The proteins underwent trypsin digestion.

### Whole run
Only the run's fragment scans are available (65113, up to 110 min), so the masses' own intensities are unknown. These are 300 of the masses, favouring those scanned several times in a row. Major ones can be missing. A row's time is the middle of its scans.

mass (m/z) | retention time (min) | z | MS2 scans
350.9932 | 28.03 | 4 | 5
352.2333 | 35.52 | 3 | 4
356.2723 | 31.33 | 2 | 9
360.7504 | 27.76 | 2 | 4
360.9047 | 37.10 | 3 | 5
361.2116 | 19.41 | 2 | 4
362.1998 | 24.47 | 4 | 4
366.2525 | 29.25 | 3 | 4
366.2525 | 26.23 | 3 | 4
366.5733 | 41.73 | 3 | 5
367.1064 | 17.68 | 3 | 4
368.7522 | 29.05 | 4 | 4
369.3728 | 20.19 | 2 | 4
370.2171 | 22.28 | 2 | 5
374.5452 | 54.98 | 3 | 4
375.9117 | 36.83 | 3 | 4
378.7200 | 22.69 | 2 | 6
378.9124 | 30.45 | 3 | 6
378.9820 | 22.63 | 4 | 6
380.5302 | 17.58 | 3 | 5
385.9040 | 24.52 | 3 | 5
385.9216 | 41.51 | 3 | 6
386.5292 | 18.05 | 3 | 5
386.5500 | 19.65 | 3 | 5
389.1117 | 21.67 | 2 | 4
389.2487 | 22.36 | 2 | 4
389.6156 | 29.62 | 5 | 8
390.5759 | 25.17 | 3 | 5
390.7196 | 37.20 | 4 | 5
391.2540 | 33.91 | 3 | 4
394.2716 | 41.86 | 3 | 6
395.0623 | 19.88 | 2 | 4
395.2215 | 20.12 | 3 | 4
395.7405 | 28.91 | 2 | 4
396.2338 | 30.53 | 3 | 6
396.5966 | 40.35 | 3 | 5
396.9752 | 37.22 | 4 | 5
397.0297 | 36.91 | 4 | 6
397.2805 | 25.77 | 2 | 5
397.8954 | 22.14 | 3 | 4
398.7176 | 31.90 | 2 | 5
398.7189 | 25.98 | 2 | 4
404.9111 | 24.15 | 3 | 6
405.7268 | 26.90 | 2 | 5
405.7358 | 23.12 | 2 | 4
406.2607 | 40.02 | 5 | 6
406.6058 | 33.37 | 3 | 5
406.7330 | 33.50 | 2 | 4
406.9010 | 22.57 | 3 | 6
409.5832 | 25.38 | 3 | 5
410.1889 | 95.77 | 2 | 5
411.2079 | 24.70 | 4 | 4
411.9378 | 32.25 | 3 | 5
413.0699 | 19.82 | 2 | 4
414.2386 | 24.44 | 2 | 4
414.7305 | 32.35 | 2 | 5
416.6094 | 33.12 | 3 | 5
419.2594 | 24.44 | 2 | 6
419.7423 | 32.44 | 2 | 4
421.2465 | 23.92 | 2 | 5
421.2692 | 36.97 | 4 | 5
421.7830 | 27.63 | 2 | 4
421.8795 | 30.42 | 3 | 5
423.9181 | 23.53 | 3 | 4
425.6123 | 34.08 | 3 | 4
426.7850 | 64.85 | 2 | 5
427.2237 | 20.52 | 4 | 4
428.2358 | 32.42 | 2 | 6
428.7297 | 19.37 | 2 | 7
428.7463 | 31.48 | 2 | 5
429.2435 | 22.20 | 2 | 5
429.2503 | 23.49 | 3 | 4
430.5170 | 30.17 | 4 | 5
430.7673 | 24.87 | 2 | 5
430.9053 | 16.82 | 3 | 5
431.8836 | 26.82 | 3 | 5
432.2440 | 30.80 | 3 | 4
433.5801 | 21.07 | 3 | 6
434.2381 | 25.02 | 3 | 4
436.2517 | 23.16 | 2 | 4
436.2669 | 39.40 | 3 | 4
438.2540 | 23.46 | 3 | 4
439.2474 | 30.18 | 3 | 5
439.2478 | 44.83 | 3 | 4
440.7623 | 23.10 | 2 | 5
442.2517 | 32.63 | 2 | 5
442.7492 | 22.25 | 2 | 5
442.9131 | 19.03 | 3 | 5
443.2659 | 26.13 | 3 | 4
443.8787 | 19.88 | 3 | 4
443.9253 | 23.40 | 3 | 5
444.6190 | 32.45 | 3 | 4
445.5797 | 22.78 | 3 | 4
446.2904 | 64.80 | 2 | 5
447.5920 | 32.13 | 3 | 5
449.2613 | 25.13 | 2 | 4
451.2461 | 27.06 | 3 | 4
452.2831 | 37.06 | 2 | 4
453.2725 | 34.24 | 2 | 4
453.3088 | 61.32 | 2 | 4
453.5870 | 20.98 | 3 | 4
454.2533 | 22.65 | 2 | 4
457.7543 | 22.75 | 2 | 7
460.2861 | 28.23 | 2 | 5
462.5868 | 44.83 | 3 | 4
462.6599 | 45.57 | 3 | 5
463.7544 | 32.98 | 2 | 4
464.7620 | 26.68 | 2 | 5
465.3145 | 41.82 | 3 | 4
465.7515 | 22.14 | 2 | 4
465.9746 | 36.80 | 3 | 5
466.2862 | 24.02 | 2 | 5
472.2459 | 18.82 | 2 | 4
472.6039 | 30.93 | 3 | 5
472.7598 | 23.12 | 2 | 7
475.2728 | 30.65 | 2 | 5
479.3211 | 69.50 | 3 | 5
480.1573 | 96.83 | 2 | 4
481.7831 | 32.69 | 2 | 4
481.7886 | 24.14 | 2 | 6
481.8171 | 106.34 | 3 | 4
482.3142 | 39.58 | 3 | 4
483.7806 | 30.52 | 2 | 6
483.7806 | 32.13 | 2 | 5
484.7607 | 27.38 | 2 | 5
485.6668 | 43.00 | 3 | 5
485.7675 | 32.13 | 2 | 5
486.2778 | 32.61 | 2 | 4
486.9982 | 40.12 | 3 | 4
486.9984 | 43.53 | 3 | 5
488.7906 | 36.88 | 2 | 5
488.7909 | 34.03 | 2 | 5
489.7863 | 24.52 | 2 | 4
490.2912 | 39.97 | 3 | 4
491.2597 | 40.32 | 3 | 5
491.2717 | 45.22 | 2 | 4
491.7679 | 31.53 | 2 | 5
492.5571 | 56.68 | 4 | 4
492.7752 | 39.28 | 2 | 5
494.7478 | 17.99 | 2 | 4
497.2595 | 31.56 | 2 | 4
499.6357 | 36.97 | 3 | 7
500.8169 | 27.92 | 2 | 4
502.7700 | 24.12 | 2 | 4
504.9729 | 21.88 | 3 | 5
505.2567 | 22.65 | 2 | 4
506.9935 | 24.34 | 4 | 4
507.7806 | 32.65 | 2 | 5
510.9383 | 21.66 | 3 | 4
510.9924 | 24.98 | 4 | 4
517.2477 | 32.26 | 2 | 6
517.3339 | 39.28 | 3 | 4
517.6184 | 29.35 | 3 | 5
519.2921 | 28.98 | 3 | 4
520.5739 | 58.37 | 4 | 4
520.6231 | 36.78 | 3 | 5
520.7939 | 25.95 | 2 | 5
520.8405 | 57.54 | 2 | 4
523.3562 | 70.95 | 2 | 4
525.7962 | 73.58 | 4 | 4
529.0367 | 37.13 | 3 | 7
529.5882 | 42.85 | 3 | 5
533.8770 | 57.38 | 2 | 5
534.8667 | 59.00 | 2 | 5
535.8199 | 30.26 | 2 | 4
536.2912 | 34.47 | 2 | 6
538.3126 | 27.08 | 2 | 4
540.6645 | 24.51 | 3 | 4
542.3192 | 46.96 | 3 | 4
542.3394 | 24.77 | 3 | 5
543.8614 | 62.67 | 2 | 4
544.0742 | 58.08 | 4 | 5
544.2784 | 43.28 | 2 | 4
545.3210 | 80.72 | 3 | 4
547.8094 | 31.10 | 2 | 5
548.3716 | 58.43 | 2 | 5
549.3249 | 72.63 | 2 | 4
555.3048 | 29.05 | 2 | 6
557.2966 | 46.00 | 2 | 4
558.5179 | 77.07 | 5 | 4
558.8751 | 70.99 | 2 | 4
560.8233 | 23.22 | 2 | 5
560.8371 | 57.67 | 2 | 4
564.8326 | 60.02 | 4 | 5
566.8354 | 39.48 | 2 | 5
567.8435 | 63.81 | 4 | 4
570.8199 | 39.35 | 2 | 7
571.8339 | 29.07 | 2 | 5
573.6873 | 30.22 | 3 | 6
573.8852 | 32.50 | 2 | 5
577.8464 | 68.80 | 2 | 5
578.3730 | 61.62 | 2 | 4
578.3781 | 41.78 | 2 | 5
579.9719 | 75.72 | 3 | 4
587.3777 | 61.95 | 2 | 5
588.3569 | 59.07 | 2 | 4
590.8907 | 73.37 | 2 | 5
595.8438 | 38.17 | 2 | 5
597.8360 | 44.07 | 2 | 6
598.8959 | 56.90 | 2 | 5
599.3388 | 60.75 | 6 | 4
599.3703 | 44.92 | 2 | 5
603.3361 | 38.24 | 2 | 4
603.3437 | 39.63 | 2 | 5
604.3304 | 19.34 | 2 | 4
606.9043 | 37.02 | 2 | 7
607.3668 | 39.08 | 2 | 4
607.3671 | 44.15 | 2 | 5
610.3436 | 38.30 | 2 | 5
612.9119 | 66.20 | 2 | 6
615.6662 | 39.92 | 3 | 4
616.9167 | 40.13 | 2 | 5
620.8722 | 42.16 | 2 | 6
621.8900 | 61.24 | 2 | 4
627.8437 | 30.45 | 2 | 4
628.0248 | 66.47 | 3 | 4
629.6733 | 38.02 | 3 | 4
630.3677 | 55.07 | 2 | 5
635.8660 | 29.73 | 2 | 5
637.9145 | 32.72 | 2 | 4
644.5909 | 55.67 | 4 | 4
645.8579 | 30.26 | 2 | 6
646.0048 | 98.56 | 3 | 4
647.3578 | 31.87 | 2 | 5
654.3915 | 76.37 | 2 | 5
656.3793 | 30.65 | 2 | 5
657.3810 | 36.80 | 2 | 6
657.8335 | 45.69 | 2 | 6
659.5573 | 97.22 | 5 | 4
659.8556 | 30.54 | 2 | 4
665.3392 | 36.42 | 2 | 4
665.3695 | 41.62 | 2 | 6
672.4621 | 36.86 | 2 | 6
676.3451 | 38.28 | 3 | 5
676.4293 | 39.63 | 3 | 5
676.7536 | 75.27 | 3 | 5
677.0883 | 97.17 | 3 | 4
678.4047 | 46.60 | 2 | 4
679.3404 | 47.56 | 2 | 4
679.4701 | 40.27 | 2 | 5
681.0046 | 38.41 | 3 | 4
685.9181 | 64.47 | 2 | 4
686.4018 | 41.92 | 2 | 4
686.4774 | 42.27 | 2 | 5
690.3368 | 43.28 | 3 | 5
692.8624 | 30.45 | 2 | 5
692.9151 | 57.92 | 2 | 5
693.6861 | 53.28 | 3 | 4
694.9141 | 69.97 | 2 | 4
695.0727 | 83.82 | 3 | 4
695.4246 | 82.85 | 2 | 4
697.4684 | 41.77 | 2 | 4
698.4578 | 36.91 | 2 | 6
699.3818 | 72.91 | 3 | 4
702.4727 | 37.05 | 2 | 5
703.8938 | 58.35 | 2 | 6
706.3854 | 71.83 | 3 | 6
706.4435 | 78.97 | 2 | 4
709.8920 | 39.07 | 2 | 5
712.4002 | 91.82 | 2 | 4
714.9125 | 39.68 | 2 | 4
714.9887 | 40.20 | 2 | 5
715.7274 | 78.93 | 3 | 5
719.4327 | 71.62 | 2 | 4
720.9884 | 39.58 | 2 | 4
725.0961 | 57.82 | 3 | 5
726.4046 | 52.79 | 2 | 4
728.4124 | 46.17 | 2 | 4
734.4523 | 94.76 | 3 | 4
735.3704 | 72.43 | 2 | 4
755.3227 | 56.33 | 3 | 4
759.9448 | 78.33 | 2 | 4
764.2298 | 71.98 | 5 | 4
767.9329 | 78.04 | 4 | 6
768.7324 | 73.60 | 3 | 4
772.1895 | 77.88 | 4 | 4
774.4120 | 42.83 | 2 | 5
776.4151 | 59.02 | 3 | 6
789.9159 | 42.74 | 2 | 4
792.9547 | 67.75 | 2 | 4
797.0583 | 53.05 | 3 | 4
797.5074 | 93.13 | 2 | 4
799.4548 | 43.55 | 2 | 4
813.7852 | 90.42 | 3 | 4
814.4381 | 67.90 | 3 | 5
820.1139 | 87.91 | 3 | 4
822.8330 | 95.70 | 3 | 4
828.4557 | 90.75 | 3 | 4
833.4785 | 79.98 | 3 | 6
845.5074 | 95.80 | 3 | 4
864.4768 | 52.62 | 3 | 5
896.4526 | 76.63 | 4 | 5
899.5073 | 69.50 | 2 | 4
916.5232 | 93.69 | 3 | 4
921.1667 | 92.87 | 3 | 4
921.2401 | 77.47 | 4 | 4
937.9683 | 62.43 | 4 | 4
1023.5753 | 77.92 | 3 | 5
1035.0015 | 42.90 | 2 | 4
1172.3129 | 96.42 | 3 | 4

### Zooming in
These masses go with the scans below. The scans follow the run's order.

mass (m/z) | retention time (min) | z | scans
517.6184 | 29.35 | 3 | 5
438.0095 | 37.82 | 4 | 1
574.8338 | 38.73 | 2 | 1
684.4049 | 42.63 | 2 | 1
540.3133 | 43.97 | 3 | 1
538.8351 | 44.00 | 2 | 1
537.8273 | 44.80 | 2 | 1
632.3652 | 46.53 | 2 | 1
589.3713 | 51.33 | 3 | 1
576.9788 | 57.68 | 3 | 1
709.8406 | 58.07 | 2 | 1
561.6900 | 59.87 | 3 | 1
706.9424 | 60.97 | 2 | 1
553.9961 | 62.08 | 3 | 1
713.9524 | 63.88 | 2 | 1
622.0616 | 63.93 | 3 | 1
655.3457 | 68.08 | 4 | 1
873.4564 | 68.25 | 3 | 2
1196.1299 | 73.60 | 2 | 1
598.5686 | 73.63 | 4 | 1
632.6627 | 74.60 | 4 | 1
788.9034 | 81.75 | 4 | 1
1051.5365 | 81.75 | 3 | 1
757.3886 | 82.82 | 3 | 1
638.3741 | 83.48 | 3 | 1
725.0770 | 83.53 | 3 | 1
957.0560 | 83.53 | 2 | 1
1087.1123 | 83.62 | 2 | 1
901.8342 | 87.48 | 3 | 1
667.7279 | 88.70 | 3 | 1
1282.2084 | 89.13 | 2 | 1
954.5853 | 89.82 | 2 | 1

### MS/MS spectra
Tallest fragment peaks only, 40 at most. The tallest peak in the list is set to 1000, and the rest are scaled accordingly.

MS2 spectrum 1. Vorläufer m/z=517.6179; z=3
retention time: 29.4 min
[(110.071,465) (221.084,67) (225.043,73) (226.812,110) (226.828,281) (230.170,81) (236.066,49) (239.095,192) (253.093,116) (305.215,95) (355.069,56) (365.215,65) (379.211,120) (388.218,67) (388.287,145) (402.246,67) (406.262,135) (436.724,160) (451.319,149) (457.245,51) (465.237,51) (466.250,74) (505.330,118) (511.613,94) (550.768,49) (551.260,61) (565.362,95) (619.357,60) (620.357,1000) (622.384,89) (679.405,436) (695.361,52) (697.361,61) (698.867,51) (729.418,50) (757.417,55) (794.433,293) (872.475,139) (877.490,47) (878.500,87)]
Best candidate: [TMTpro]-TVDHN[Deamidated]GGNK[TMTpro] - 0.99
Interpreted peaks:
* 620.36 = b3+
* 110.07 = H immonium
* 679.41 = y4+
* 794.43 = y5+
* 436.72 = b5++
* 451.32 = y1+
* 406.26 = b1+
* 379.21 = b4++
* 505.33 = b2+
* 253.09 = internal DH
* 305.22 = intact tag
* 565.36 = y2+
* 511.61 = parent-H2O+++
* 622.38 = y3+
* 466.25 = y6++
* 757.42 = b4+
* 465.24 = b6++
* 729.42 = a4+
* 550.77 = b8++

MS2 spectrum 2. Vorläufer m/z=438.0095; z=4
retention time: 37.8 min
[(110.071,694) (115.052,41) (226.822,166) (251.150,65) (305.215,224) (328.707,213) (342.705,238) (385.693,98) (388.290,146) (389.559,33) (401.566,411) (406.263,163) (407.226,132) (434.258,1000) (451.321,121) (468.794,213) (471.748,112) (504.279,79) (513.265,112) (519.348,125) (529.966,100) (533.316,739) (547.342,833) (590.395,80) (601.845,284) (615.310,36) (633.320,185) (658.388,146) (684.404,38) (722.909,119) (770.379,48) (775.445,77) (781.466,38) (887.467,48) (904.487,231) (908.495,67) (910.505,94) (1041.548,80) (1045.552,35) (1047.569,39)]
Best candidate: [TMTpro]-ELHEETVRK[TMTpro] - 0.99
Interpreted peaks:
* 434.26 = b1+
* 547.34 = b2+
* 533.32 = y6++
* 110.07 = H immonium
* 401.57 = y7+++
* 601.85 = y7++
* 342.71 = b3++
* 305.22 = intact tag
* 468.79 = y5++
* 406.26 = a1+
* 658.39 = y8++
* 407.23 = b4++
* 519.35 = a2+
* 451.32 = y1+
* 513.27 = b6-H2O++
* 471.75 = b5++
* 590.40 = y2-NH3+
* 251.15 = internal LH
* 684.40 = b3+

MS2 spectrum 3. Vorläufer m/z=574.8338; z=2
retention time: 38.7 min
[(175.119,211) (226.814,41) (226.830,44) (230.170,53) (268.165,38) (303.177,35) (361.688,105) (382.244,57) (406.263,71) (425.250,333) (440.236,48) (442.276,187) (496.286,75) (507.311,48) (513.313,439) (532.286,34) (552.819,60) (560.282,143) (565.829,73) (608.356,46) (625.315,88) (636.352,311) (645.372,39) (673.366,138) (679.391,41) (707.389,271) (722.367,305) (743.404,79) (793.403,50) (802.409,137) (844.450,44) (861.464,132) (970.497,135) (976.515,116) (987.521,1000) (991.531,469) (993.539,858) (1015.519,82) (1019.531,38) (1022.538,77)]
Best candidate: [TMTpro]-TTEAPGLR - 0.99
Interpreted peaks:
* 513.31 = y5+
* 425.25 = y4-NH3+
* 636.35 = b3+
* 707.39 = b4+
* 175.12 = y1+
* 442.28 = y4+
* 861.46 = b6+
* 743.40 = y7+
* 496.29 = y5-NH3+
* 565.83 = parent-H2O++
* 406.26 = b1+
* 507.31 = b2+
* 608.36 = a3+
* 679.39 = a4+
* 268.17 = internal PGL

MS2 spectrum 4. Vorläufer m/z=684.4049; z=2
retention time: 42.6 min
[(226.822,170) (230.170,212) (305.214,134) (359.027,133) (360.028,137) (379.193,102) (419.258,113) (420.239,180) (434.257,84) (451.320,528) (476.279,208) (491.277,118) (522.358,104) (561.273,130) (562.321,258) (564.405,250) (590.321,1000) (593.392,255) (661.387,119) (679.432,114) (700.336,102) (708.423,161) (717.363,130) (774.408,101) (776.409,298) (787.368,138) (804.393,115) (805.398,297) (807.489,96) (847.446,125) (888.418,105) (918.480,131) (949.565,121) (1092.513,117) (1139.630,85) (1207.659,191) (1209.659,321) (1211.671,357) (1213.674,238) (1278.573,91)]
Best candidate: no reliable match

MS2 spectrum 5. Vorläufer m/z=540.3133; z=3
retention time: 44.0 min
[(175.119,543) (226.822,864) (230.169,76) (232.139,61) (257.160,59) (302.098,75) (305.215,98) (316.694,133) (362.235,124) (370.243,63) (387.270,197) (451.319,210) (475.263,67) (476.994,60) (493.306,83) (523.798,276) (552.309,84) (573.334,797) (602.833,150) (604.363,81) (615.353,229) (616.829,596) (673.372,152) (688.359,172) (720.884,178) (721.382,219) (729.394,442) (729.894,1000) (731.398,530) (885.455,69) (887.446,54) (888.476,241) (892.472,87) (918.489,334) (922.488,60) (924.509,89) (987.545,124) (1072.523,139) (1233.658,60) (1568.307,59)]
Best candidate: [TMTpro]-GNRVTVDGEIVR - 0.99
Interpreted peaks:
* 573.33 = y5+
* 616.83 = b9++
* 175.12 = y1+
* 523.80 = b7++
* 888.48 = y8+
* 615.35 = b3-NH3+
* 387.27 = y3+
* 688.36 = y6+
* 673.37 = b10++
* 316.69 = b3++
* 987.55 = y9+
* 362.24 = b1+
* 305.22 = intact tag
* 552.31 = b8++
* 302.10 = internal DGE
* 370.24 = y3-NH3+
* 257.16 = y2-NH3+

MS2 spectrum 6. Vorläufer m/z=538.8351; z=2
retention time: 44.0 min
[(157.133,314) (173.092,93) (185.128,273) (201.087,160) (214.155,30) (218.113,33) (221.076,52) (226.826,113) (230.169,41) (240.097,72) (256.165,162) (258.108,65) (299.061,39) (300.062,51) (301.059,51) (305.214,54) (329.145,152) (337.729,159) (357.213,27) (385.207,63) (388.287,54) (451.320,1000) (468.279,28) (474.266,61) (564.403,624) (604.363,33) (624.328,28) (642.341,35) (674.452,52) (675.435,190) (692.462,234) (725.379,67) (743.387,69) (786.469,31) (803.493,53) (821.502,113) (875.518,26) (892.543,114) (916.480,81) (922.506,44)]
Best candidate: AIAEQLK[TMTpro] - 0.99
Interpreted peaks:
* 451.32 = y1+
* 564.40 = y2+
* 157.13 = a2+
* 185.13 = b2+
* 692.46 = y3+
* 675.44 = y3-NH3+
* 256.17 = b3+
* 201.09 = internal AE
* 329.15 = internal AEQ
* 892.54 = y5+
* 821.50 = y4+
* 173.09 = internal AE-CO
* 240.10 = internal EQ-H2O
* 258.11 = internal EQ
* 385.21 = b4+
* 305.21 = intact tag
* 803.49 = y4-H2O+
* 674.45 = y3-H2O+
* 357.21 = a4+
* 875.52 = y5-NH3+

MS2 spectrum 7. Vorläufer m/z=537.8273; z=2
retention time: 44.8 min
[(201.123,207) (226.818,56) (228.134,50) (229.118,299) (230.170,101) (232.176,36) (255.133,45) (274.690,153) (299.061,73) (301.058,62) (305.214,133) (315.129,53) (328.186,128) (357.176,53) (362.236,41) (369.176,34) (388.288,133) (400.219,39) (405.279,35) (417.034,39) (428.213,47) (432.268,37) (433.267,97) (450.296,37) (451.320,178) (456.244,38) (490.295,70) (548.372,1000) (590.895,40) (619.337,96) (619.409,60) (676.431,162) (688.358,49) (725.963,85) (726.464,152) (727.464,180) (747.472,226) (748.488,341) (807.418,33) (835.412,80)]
Best candidate: DLVAGAPK[TMTpro] - 0.99
Interpreted peaks:
* 548.37 = y2+
* 229.12 = b2+
* 747.47 = y5+
* 201.12 = a2+
* 451.32 = y1+
* 676.43 = y4+
* 305.21 = intact tag
* 328.19 = b3+
* 619.41 = y3+
* 228.13 = internal VAG
* 456.24 = b5+

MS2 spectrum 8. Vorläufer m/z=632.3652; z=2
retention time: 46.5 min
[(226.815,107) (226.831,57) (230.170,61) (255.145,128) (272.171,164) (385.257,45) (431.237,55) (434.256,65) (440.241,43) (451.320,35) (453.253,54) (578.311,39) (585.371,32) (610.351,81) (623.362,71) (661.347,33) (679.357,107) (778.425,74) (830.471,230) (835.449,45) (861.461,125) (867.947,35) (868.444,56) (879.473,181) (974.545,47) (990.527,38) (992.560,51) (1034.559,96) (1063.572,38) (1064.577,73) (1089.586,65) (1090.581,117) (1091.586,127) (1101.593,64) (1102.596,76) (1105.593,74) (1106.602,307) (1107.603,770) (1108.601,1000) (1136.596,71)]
Best candidate: [TMTpro]-EGSTVTIPR - 0.99
Interpreted peaks:
* 830.47 = y8+
* 879.47 = b6+
* 272.17 = y2+
* 255.15 = y2-NH3+
* 861.46 = b6-H2O+
* 679.36 = b4+
* 778.43 = b5+
* 623.36 = parent-H2O++
* 434.26 = b1+
* 992.56 = b7+
* 974.55 = b7-H2O+
* 385.26 = y3+
* 578.31 = b3+
* 661.35 = b4-H2O+
* 585.37 = y5+

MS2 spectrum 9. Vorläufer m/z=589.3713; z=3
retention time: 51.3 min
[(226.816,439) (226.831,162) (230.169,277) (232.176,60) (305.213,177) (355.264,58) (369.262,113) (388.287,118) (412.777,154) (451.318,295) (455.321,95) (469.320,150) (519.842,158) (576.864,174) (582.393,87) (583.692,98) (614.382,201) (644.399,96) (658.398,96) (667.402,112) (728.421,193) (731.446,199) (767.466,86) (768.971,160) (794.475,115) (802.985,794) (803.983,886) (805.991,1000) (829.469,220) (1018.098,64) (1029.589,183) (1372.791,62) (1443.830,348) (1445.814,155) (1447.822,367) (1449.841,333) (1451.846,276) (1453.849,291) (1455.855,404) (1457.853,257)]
Best candidate: [TMTpro]-K[TMTpro]SLTNYK[TMTpro] - 0.99
Interpreted peaks:
* 451.32 = y1+
* 829.47 = y4+
* 614.38 = y2+
* 728.42 = y3+
* 1029.59 = y6+
* 305.21 = intact tag
* 576.86 = b5++
* 519.84 = b4++
* 412.78 = b2++
* 469.32 = b3++
* 369.26 = b1++
* 583.69 = parent-NH3+++
* 658.40 = b6++

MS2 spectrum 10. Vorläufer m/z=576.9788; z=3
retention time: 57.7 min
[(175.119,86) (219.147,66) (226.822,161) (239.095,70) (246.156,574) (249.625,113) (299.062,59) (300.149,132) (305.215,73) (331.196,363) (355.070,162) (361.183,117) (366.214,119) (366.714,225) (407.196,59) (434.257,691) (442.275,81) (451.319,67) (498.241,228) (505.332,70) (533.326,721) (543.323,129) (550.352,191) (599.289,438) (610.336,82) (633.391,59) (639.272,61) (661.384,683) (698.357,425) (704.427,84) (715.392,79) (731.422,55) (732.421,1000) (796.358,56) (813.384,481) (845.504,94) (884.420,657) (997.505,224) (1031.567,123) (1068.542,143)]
Best candidate: [TMTpro]-EVQALADVTHDAR - 0.99
Interpreted peaks:
* 732.42 = b4+
* 533.33 = b2+
* 434.26 = b1+
* 661.38 = b3+
* 884.42 = y8+
* 246.16 = y2+
* 813.38 = y7+
* 599.29 = y5+
* 698.36 = y6+
* 498.24 = y4+
* 997.51 = y9+
* 1068.54 = y10+
* 300.15 = y5++
* 1031.57 = b7+
* 361.18 = y3+
* 249.63 = y4++
* 845.50 = b5+
* 175.12 = y1+
* 704.43 = a4+
* 715.39 = b4-NH3+
* 305.22 = intact tag
* 505.33 = a2+
* 633.39 = a3+
* 407.20 = y7++
* 796.36 = y7-NH3+

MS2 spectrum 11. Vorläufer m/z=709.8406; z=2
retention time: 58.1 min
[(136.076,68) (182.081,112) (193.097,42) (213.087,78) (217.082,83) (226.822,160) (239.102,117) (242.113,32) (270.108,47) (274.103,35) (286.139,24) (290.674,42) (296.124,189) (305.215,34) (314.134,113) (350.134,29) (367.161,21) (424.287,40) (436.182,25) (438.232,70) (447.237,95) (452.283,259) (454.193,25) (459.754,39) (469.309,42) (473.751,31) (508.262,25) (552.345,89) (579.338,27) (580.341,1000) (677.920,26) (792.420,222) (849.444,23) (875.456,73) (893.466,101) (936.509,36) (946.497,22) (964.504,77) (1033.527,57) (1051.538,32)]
Best candidate: [TMTpro]-FQPDTASEGY - 0.99
Interpreted peaks:
* 580.34 = b2+
* 452.28 = b1+
* 792.42 = b4+
* 296.12 = internal PDT-H2O
* 239.10 = y2+
* 314.13 = internal PDT
* 182.08 = y1+
* 893.47 = b5+
* 552.35 = a2+
* 217.08 = internal DT
* 213.09 = internal PD
* 964.50 = b6+
* 875.46 = b5-H2O+
* 136.08 = Y immonium
* 1033.53 = b7-H2O+
* 424.29 = a1+
* 936.51 = a6+
* 274.10 = internal SEG
* 305.22 = intact tag
* 1051.54 = b7+
* 350.13 = y3-H2O+
* 946.50 = b6-H2O+

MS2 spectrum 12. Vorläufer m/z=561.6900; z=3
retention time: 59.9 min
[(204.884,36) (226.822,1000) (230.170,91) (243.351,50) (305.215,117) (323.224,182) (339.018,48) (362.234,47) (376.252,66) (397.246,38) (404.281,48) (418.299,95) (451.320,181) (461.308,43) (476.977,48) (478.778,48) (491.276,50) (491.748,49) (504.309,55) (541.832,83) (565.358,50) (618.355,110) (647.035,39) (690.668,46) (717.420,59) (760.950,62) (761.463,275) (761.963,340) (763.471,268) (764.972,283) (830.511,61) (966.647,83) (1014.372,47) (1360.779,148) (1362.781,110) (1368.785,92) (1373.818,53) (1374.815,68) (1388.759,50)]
Best candidate: [TMTpro]-AQNVIVFK[TMTpro]R - 0.80
Interpreted peaks:
* 305.22 = intact tag
* 618.36 = b3+
* 966.65 = y5+
* 376.25 = b1+
* 830.51 = b5+
* 717.42 = b4+
* 504.31 = b2+

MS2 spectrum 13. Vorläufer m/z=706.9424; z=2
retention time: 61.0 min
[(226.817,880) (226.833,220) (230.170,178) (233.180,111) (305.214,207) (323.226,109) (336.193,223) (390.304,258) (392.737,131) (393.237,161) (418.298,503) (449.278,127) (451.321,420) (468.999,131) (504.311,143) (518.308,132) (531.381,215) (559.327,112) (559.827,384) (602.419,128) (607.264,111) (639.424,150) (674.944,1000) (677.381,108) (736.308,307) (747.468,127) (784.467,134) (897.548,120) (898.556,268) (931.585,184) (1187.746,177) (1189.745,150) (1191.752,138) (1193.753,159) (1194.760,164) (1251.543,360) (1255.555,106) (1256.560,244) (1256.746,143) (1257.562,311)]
Best candidate: [TMTpro]-ILAM[Oxidation]NVK[TMTpro] - 0.95
Interpreted peaks:
* 674.94 = parent-CH4SO++
* 418.30 = b1+
* 451.32 = y1+
* 390.30 = a1+
* 531.38 = b2+
* 305.21 = intact tag
* 931.59 = y6-CH4SO+
* 602.42 = b3+
* 747.47 = y4-CH4SO+

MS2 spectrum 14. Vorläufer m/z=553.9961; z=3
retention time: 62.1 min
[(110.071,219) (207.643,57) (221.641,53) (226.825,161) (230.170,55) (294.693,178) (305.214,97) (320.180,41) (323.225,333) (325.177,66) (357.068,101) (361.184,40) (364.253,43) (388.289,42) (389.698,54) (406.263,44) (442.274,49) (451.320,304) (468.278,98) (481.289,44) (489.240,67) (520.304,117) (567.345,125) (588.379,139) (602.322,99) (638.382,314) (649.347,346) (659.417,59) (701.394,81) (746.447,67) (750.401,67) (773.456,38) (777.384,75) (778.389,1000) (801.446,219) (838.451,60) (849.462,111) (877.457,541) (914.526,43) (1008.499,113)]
Best candidate: [TMTpro]-YVAYLSAHK[TMTpro] - 0.99
Interpreted peaks:
* 638.38 = b3+
* 451.32 = y1+
* 110.07 = H immonium
* 801.45 = b4+
* 294.69 = y2++
* 588.38 = y2+
* 567.35 = b2+
* 468.28 = b1+
* 305.21 = intact tag
* 746.45 = y4+
* 659.42 = y3+
* 914.53 = b5+
* 773.46 = a4+

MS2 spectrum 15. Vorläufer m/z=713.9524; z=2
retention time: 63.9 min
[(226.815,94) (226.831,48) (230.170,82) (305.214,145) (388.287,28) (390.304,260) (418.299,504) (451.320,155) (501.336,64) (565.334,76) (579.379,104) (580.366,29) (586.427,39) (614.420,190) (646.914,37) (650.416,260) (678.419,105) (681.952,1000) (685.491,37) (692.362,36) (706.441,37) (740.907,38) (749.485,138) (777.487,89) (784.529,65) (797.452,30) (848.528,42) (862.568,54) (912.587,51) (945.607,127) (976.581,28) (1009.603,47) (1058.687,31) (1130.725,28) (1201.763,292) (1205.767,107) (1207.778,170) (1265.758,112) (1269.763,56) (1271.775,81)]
Best candidate: [TMTpro]-IM[Oxidation]LVAQK[TMTpro] - 0.99
Interpreted peaks:
* 681.95 = parent-CH4SO++
* 418.30 = b1+
* 650.42 = y3+
* 390.30 = a1+
* 614.42 = b3-CH4SO+
* 451.32 = y1+
* 305.21 = intact tag
* 749.49 = y4+
* 945.61 = y6-CH4SO+
* 678.42 = b3+
* 579.38 = y2+
* 777.49 = b4+
* 565.33 = b2+
* 784.53 = b5-CH4SO+
* 501.34 = b2-CH4SO+
* 862.57 = y5+
* 912.59 = b6-CH4SO+
* 1009.60 = y6+
* 848.53 = b5+
* 976.58 = b6+

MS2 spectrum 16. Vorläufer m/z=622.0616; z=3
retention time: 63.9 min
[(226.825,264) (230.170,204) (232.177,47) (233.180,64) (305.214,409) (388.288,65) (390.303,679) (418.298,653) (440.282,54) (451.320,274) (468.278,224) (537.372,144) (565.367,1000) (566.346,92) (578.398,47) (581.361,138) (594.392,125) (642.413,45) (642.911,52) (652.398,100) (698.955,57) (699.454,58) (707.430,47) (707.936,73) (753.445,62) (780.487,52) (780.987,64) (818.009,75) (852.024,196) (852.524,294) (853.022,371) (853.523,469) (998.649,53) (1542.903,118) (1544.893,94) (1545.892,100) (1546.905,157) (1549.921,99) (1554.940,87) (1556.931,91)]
Best candidate: [TMTpro]-YLATIK[TMTpro]DK[TMTpro] - 0.99
Interpreted peaks:
* 305.21 = intact tag
* 451.32 = y1+
* 468.28 = b1+
* 581.36 = b2+
* 652.40 = b3+
* 566.35 = y2+
* 707.94 = b7++ isotope
* 753.45 = b4+
* 699.45 = y7++ isotope
* 698.96 = y7++
* 440.28 = a1+
* 998.65 = y3+
* 642.91 = y6++ isotope
* 707.43 = b7++
* 642.41 = y6++

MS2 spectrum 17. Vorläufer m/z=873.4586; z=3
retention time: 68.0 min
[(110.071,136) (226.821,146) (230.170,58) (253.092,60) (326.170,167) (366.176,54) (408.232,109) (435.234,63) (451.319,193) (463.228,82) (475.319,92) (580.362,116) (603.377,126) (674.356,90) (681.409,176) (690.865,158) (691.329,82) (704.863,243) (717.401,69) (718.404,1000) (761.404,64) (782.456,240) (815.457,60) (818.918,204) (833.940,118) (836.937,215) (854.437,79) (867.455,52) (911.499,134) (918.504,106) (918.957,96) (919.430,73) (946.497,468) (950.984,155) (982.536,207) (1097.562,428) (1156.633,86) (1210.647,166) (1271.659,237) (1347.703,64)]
Best candidate: [TMTpro]-GLQDPMPIDHIDAETTEK[TMTpro] - 0.99
Interpreted peaks:
* 718.40 = b4+
* 946.50 = b6+
* 1097.56 = y7+
* 704.86 = b10++
* 782.46 = y4+
* 1271.66 = b9+
* 836.94 = y12++
* 982.54 = y6+
* 818.92 = b12++
* 451.32 = y1+
* 681.41 = y3+
* 326.17 = internal PID
* 1210.65 = y8+
* 950.98 = y14++
* 110.07 = H immonium
* 911.50 = y5+
* 603.38 = b3+
* 580.36 = y2+
* 918.50 = a6+
* 918.96 = b14++
* 475.32 = b2+
* 674.36 = y9++
* 1156.63 = b8+
* 463.23 = internal PIDH
* 854.44 = b13++
* 1347.70 = y9+
* 761.40 = b11++
* 253.09 = internal DH
* 815.46 = b5+
* 366.18 = internal IDH
* 867.46 = parent-H2O+++

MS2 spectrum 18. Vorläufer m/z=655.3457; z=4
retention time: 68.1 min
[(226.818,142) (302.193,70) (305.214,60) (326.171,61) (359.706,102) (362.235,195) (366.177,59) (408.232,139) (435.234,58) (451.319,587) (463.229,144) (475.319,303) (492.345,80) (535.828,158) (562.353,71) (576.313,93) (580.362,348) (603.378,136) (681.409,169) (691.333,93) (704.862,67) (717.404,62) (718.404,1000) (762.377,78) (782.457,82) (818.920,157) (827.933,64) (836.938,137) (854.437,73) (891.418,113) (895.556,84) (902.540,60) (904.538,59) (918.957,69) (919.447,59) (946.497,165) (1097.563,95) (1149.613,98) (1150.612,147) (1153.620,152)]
Same neutral mass as scan 17, in a different charge state and at about the same time. The peaks in common include scan 17's b13++, b14++, y1+, y2+, y3+, y4+, y7+ and y12++.
Best candidate: [TMTpro]-GLQDPMPIDHIDAETTEK[TMTpro] - 0.99
Interpreted peaks:
* 718.40 = b4+
* 451.32 = y1+
* 580.36 = y2+
* 475.32 = b2+
* 362.24 = b1+
* 681.41 = y3+
* 946.50 = b6+
* 818.92 = b12++
* 463.23 = internal PIDH
* 836.94 = y12++
* 603.38 = b3+
* 1097.56 = y7+
* 576.31 = internal PIDHI
* 782.46 = y4+
* 854.44 = b13++
* 562.35 = y2-H2O+
* 918.96 = b14++
* 704.86 = b10++
* 827.93 = y12-H2O++
* 326.17 = internal PID
* 305.21 = intact tag
* 366.18 = internal IDH

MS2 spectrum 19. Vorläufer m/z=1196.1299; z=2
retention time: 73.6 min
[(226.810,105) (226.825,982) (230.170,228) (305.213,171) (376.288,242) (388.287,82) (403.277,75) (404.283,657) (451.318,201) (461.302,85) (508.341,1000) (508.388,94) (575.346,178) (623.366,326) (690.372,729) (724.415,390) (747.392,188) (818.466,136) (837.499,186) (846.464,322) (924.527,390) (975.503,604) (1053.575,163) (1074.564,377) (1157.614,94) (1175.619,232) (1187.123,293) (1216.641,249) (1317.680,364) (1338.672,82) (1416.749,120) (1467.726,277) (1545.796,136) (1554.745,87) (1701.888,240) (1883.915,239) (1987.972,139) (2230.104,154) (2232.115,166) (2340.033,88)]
Best candidate: [TMTpro]-VGNDGVEVTYESLTDGK[TMTpro] - 0.99
Interpreted peaks:
* 508.34 = y2+
* 690.37 = b4+
* 404.28 = b1+
* 975.50 = b7+
* 924.53 = y6+
* 724.42 = y4+
* 1074.56 = b8+
* 1317.68 = y9+
* 623.37 = y3+
* 846.46 = b6+
* 1187.12 = parent-H2O++
* 1467.73 = b11+
* 1216.64 = y8+
* 376.29 = a1+
* 1701.89 = y13+
* 1883.92 = b15+
* 1175.62 = b9+
* 451.32 = y1+
* 747.39 = b5+
* 837.50 = y5+
* 575.35 = b3+
* 305.21 = intact tag
* 1053.58 = y7+
* 1987.97 = y16+
* 818.47 = a6+
* 1545.80 = y11+
* 1416.75 = y10+
* 1157.61 = b9-H2O+
* 1554.75 = b12+
* 461.30 = b2+
* 1338.67 = b10+

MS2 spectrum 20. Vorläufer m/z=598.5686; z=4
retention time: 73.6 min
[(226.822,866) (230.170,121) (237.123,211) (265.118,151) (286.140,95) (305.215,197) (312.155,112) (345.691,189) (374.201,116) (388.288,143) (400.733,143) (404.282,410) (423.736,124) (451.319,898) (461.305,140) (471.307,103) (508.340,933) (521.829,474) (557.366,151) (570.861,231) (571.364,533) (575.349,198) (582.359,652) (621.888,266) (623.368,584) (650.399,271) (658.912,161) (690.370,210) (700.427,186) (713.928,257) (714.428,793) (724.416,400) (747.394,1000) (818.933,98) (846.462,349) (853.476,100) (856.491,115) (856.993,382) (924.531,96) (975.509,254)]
The same neutral mass as scan 19, in a different charge state and at about the same time. Shared peaks include that scan's b5+, b6+, b7+, y1+, y2+, y3+, y4+ and y6+.
Best candidate: [TMTpro]-VGNDGVEVTYESLTDGK[TMTpro] - 0.99
Interpreted peaks:
* 747.39 = b5+
* 508.34 = y2+
* 451.32 = y1+
* 623.37 = y3+
* 404.28 = b1+
* 724.42 = y4+
* 846.46 = b6+
* 975.51 = b7+
* 237.12 = internal TY-CO
* 690.37 = b4+
* 575.35 = b3+
* 305.22 = intact tag
* 265.12 = internal TY
* 461.31 = b2+
* 924.53 = y6+
* 286.14 = internal GVE

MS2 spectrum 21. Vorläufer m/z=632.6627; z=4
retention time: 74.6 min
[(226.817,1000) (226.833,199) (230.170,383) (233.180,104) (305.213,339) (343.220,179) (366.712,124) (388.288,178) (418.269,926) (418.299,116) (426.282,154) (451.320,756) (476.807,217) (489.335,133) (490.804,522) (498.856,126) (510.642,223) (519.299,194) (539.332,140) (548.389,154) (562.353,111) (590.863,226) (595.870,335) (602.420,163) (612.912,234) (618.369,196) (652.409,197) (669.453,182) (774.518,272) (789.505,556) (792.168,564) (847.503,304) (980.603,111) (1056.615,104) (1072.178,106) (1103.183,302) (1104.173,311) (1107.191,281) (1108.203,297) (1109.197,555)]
Best candidate: [TMTpro]-NK[TMTpro]EPILEVLK[TMTpro]K[TMTpro] - 0.99
Interpreted peaks:
* 451.32 = y1+
* 490.80 = b3++
* 305.21 = intact tag
* 595.87 = b5++
* 774.52 = y8++
* 612.91 = y5++
* 652.41 = b6++
* 669.45 = y6++
* 426.28 = b2++
* 548.39 = y4++
* 539.33 = b4++
* 498.86 = y3++
* 980.60 = b3+

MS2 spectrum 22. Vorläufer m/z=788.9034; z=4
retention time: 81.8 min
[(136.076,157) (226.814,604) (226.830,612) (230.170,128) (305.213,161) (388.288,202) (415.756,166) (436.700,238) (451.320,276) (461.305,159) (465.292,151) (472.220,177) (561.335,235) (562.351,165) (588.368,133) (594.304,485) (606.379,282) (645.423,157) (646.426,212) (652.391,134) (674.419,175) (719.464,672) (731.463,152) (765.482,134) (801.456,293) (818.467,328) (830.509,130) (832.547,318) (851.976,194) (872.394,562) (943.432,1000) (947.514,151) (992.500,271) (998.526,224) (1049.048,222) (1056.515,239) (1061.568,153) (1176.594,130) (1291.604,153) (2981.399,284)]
Best candidate: [TMTpro]-SSDYDAIIK[TMTpro]EMDDNEGSLTLATR - 0.99
Interpreted peaks:
* 943.43 = b6+
* 872.39 = b5+
* 594.30 = b3+
* 818.47 = y8+
* 801.46 = b9++
* 992.50 = y15++
* 1056.52 = b7+
* 561.34 = y5+
* 1049.05 = y16++
* 674.42 = y6+
* 562.35 = internal K[TMTpro]E
* 305.21 = intact tag
* 136.08 = Y immonium
* 1291.60 = y12+
* 947.51 = y9+
* 1176.59 = y11+

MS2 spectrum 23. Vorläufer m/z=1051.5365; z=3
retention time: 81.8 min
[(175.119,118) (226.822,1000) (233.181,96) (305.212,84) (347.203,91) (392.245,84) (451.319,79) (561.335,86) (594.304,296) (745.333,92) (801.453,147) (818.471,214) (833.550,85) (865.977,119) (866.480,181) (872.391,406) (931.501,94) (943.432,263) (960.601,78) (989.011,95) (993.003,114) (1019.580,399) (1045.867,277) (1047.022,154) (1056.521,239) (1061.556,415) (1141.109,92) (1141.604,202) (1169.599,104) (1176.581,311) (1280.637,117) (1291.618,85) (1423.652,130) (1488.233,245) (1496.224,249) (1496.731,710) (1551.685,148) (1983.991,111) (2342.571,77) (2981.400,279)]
Same neutral mass as scan 22, in a different charge state and at about the same time. The peaks in common include scan 22's b5+, b6+, b7+, b9++, y5+, y8+, y11+ and y12+.
Best candidate: [TMTpro]-SSDYDAIIK[TMTpro]EMDDNEGSLTLATR - 0.99
Interpreted peaks:
* 1061.56 = y10+
* 872.39 = b5+
* 1176.58 = y11+
* 594.30 = b3+
* 1045.87 = parent-NH3+++
* 943.43 = b6+
* 1056.52 = b7+
* 818.47 = y8+
* 1141.60 = a8+
* 866.48 = b10++ isotope
* 1551.69 = y14+
* 801.45 = b9++
* 865.98 = b10++
* 175.12 = y1+
* 1983.99 = y15+
* 1169.60 = b8+
* 989.01 = b12++
* 931.50 = b11++
* 1141.11 = y18++
* 347.20 = y3+
* 561.34 = y5+
* 1291.62 = y12+
* 305.21 = intact tag
* 392.25 = b1+

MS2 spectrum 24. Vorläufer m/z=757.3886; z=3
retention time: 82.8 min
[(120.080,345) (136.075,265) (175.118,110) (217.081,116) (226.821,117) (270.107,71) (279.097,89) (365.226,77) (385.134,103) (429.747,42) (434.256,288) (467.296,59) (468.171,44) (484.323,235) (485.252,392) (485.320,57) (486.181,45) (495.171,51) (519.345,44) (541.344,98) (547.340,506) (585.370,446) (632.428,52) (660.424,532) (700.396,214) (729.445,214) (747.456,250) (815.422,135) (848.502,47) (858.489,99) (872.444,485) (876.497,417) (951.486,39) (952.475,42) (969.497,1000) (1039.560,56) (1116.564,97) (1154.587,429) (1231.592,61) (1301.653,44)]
Best candidate: [TMTpro]-ELLSQ[Deamidated]YDFPGDDTPIVR - 0.99
Interpreted peaks:
* 969.50 = y9+
* 660.42 = b3+
* 547.34 = b2+
* 872.44 = y8+
* 585.37 = y5+
* 1154.59 = b7+
* 876.50 = b5+
* 485.25 = y9++
* 120.08 = F immonium
* 434.26 = b1+
* 136.08 = Y immonium
* 747.46 = b4+
* 484.32 = y4+
* 700.40 = y6+
* 729.45 = b4-H2O+
* 815.42 = y7+
* 217.08 = internal SQ[Deamidated]
* 175.12 = y1+
* 385.13 = internal PGDD
* 858.49 = b5-H2O+
* 1116.56 = y10+
* 279.10 = internal YD
* 270.11 = internal PGD
* 1231.59 = y11+
* 467.30 = y4-NH3+
* 1039.56 = b6+
* 632.43 = a3+
* 495.17 = internal SQ[Deamidated]YD
* 848.50 = a5+
* 486.18 = internal PGDDT
* 519.35 = a2+
* 1301.65 = b8+
* 952.48 = y9-NH3+
* 951.49 = y9-H2O+

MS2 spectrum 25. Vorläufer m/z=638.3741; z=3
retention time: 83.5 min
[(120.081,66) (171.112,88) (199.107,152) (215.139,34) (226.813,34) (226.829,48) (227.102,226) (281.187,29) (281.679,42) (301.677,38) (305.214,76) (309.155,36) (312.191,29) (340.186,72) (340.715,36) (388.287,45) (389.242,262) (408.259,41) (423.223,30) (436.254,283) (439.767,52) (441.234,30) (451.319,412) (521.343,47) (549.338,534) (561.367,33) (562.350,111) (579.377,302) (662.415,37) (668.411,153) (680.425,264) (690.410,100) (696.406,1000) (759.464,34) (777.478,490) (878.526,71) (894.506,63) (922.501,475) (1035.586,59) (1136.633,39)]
Best candidate: [TMTpro]-MLFPEITPTQK[TMTpro] - 0.99
Interpreted peaks:
* 696.41 = b3+
* 549.34 = b2+
* 777.48 = y4+
* 922.50 = b5+
* 451.32 = y1+
* 579.38 = y2+
* 436.25 = b1+
* 680.43 = y3+
* 389.24 = y4++
* 227.10 = internal PE
* 668.41 = a3+
* 199.11 = internal TP
* 562.35 = y2-NH3+
* 171.11 = internal TP-CO
* 305.21 = intact tag
* 340.19 = internal PEI
* 878.53 = y5+
* 120.08 = F immonium
* 894.51 = a5+
* 1035.59 = b6+
* 439.77 = y5++
* 521.34 = a2+
* 281.68 = y2-NH3++
* 408.26 = a1+
* 1136.63 = b7+
* 662.42 = y3-H2O+
* 340.72 = y3++
* 759.46 = y4-H2O+
* 215.14 = internal IT
* 561.37 = y2-H2O+
* 441.23 = internal PEIT
* 312.19 = internal ITP

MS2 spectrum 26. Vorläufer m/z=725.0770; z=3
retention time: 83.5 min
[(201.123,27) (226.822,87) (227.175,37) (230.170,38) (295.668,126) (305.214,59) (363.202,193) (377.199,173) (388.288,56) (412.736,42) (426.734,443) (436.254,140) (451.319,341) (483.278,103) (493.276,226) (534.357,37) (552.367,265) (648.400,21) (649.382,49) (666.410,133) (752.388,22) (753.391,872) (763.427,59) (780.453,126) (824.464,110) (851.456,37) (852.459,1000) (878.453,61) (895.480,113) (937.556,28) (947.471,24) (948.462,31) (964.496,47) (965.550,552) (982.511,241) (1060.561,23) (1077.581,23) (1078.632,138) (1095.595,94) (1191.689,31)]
Best candidate: [TMTpro]-MGPYVLIISDNNTK[TMTpro] - 0.99
Interpreted peaks:
* 852.46 = b5+
* 753.39 = b4+
* 965.55 = b6+
* 451.32 = y1+
* 552.37 = y2+
* 982.51 = y6+
* 493.28 = b2+
* 436.25 = b1+
* 1078.63 = b7+
* 666.41 = y3+
* 780.45 = y4+
* 895.48 = y5+
* 824.46 = a5+
* 1095.60 = y7+
* 878.45 = y5-NH3+
* 763.43 = y4-NH3+
* 305.21 = intact tag
* 649.38 = y3-NH3+
* 964.50 = y6-H2O+
* 534.36 = y2-H2O+
* 227.18 = internal LI
* 201.12 = internal IS
* 1077.58 = y7-H2O+
* 648.40 = y3-H2O+

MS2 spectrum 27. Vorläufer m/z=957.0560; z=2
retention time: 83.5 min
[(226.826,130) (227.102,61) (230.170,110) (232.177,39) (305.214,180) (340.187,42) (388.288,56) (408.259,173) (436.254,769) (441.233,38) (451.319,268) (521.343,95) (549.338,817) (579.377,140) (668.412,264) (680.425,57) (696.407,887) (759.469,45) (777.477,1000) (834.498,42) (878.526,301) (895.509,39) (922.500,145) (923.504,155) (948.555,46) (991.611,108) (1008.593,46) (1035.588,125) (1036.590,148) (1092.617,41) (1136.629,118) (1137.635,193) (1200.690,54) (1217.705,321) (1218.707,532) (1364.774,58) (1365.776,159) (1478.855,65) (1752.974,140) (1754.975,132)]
The same neutral mass as scan 25, in a different charge state and at about the same time. The peaks in common include that scan's b5+, b6+, b7+, y1+, y2+, y3+, y4+ and y5+.
Best candidate: [TMTpro]-MLFPEITPTQK[TMTpro] - 0.99
Interpreted peaks:
* 777.48 = y4+
* 696.41 = b3+
* 549.34 = b2+
* 436.25 = b1+
* 1217.71 = y8+
* 878.53 = y5+
* 451.32 = y1+
* 668.41 = a3+
* 305.21 = intact tag
* 408.26 = a1+
* 923.50 = b5+ isotope
* 1036.59 = b6+ isotope
* 922.50 = b5+
* 579.38 = y2+
* 1035.59 = b6+
* 1136.63 = b7+
* 991.61 = y6+
* 521.34 = a2+
* 227.10 = internal PE
* 1364.77 = y9+
* 680.43 = y3+
* 759.47 = y4-H2O+
* 340.19 = internal PEI
* 441.23 = internal PEIT

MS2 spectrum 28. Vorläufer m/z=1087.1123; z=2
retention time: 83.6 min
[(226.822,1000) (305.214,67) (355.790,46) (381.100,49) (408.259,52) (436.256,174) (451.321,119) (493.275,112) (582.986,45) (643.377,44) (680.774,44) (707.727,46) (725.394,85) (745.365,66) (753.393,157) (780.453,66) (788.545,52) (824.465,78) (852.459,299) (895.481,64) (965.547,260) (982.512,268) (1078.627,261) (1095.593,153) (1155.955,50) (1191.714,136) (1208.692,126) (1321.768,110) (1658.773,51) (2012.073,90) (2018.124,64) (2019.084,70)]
The same neutral mass as scan 26, in a different charge state and at about the same time. Recurring here: that scan's b5+, b6+, b7+, y1+, y4+, y5+, y6+ and y7+.
Best candidate: [TMTpro]-MGPYVLIISDNNTK[TMTpro] - 0.99
Interpreted peaks:
* 852.46 = b5+
* 982.51 = y6+
* 1078.63 = b7+
* 965.55 = b6+
* 436.26 = b1+
* 753.39 = b4+
* 1095.59 = y7+
* 1191.71 = b8+
* 1208.69 = y8+
* 451.32 = y1+
* 493.28 = b2+
* 1321.77 = y9+
* 725.39 = a4+
* 824.47 = a5+
* 305.21 = intact tag
* 780.45 = y4+
* 895.48 = y5+
* 408.26 = a1+

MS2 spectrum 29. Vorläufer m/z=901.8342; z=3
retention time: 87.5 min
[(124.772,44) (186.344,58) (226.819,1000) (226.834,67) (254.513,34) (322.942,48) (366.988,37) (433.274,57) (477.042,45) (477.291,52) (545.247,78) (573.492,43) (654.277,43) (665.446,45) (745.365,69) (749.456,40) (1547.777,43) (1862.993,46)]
Best candidate: no peptide assigned

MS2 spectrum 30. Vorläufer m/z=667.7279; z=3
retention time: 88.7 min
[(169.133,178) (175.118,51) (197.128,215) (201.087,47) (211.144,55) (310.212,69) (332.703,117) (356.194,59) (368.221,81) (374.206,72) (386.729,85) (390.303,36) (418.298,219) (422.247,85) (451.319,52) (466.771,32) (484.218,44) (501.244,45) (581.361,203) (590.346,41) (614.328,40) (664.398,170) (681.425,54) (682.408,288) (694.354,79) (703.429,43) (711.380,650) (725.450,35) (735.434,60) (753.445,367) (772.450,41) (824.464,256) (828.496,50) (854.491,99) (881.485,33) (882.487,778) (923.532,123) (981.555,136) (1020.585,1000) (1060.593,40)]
Best candidate: [TMTpro]-DLGLSAAQIFVMK[TMTpro] - 0.90
Interpreted peaks:
* 664.40 = y3-NH3+
* 332.70 = y3-NH3++
* 681.43 = y3+
* 451.32 = y1+
* 828.50 = y4+
* 703.43 = b4+
* 590.35 = b3+
* 772.45 = b5-H2O+
* 1060.59 = b8+
Probable second peptide in the scan: [TMTpro]-LYTAEVPVLPLYYR/3 at m/z 667.72, with y1+ 175.12, y3+ 501.24, b2+ 581.36, y4+ 614.33, b3+ 682.41, y5+ 711.38, b4+ 753.45, y6+ 824.46, b5+ 882.49, y7+ 923.53, b6+ 981.56, y8+ 1020.59

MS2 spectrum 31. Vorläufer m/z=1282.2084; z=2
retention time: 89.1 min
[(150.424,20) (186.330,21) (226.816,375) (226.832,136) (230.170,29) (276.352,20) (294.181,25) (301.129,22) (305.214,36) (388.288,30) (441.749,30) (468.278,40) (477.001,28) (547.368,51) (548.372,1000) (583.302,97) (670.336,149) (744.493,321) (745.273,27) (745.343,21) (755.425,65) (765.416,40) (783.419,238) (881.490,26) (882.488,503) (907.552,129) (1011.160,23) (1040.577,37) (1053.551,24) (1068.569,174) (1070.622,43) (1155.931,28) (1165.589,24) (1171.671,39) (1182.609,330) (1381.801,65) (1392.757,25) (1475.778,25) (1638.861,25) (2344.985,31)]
Best candidate: [TMTpro]-YDSIVWNPITYYPVPK[TMTpro] - 0.99
Interpreted peaks:
* 548.37 = y2+
* 882.49 = b5+
* 1182.61 = b7+
* 744.49 = y4+
* 783.42 = b4+
* 1068.57 = b6+
* 670.34 = b3+
* 907.55 = y5+
* 583.30 = b2+
* 755.43 = a4+
* 1381.80 = y9+
* 1070.62 = y6+
* 765.42 = b4-H2O+
* 468.28 = b1+
* 1171.67 = y7+
* 1040.58 = a6+
* 305.21 = intact tag
* 1392.76 = b9+
* 1475.78 = b10-H2O+
* 294.18 = internal PVP
* 1638.86 = b11-H2O+
* 1165.59 = b7-NH3+
* 301.13 = internal WN

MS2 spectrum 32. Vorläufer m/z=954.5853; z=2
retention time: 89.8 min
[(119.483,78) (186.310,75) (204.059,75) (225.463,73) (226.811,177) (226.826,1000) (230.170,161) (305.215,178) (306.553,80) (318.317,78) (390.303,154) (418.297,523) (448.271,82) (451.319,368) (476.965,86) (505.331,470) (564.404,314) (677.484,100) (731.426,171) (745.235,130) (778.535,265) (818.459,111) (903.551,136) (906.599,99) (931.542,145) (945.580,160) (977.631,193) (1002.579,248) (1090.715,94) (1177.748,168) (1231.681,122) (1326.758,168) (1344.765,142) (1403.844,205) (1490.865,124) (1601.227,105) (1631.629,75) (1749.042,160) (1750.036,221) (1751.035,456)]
Best candidate: [TMTpro]-ISPESLAQTLLK[TMTpro] - 0.99
Interpreted peaks:
* 418.30 = b1+
* 505.33 = b2+
* 451.32 = y1+
* 564.40 = y2+
* 778.54 = y4+
* 1002.58 = b7+
* 1403.84 = y10+
* 977.63 = y6+
* 305.22 = intact tag
* 731.43 = b4+
* 1326.76 = b10-H2O+
* 1177.75 = y8+
* 945.58 = parent-H2O++
* 390.30 = a1+
* 931.54 = b6+
* 1344.77 = b10+
* 903.55 = a6+
* 1490.87 = y11+
* 1231.68 = b9+
* 818.46 = b5+
* 677.48 = y3+
* 906.60 = y5+
* 1090.72 = y7+

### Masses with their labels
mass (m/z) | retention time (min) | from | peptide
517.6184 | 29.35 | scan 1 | [TMTpro]-TVDHN[Deamidated]GGNK[TMTpro]
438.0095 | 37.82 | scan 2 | [TMTpro]-ELHEETVRK[TMTpro]
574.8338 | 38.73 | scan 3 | [TMTpro]-TTEAPGLR
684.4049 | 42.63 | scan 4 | unlabelled
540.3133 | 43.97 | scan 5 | [TMTpro]-GNRVTVDGEIVR
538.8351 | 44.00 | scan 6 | AIAEQLK[TMTpro]
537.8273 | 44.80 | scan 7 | DLVAGAPK[TMTpro]
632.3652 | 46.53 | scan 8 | [TMTpro]-EGSTVTIPR
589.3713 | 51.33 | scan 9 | [TMTpro]-K[TMTpro]SLTNYK[TMTpro]
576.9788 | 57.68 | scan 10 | [TMTpro]-EVQALADVTHDAR
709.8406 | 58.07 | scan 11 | [TMTpro]-FQPDTASEGY
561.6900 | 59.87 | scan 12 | [TMTpro]-AQNVIVFK[TMTpro]R (uncertain)
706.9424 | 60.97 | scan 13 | [TMTpro]-ILAM[Oxidation]NVK[TMTpro]
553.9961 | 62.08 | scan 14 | [TMTpro]-YVAYLSAHK[TMTpro]
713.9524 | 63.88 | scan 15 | [TMTpro]-IM[Oxidation]LVAQK[TMTpro]
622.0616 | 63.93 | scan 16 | [TMTpro]-YLATIK[TMTpro]DK[TMTpro]
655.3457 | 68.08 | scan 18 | [TMTpro]-GLQDPMPIDHIDAETTEK[TMTpro]
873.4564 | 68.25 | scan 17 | [TMTpro]-GLQDPMPIDHIDAETTEK[TMTpro]
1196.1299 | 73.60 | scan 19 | [TMTpro]-VGNDGVEVTYESLTDGK[TMTpro]
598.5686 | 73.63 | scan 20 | [TMTpro]-VGNDGVEVTYESLTDGK[TMTpro]
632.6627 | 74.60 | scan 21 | [TMTpro]-NK[TMTpro]EPILEVLK[TMTpro]K[TMTpro]
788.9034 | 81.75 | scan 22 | [TMTpro]-SSDYDAIIK[TMTpro]EMDDNEGSLTLATR
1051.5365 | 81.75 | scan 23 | [TMTpro]-SSDYDAIIK[TMTpro]EMDDNEGSLTLATR
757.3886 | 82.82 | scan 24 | [TMTpro]-ELLSQ[Deamidated]YDFPGDDTPIVR
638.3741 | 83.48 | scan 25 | [TMTpro]-MLFPEITPTQK[TMTpro]
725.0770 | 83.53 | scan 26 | [TMTpro]-MGPYVLIISDNNTK[TMTpro]
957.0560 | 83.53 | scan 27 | [TMTpro]-MLFPEITPTQK[TMTpro]
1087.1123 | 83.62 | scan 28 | [TMTpro]-MGPYVLIISDNNTK[TMTpro]
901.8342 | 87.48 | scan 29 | unlabelled
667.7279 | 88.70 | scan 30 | [TMTpro]-DLGLSAAQIFVMK[TMTpro]
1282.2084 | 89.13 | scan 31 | [TMTpro]-YDSIVWNPITYYPVPK[TMTpro]
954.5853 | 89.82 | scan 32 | [TMTpro]-ISPESLAQTLLK[TMTpro]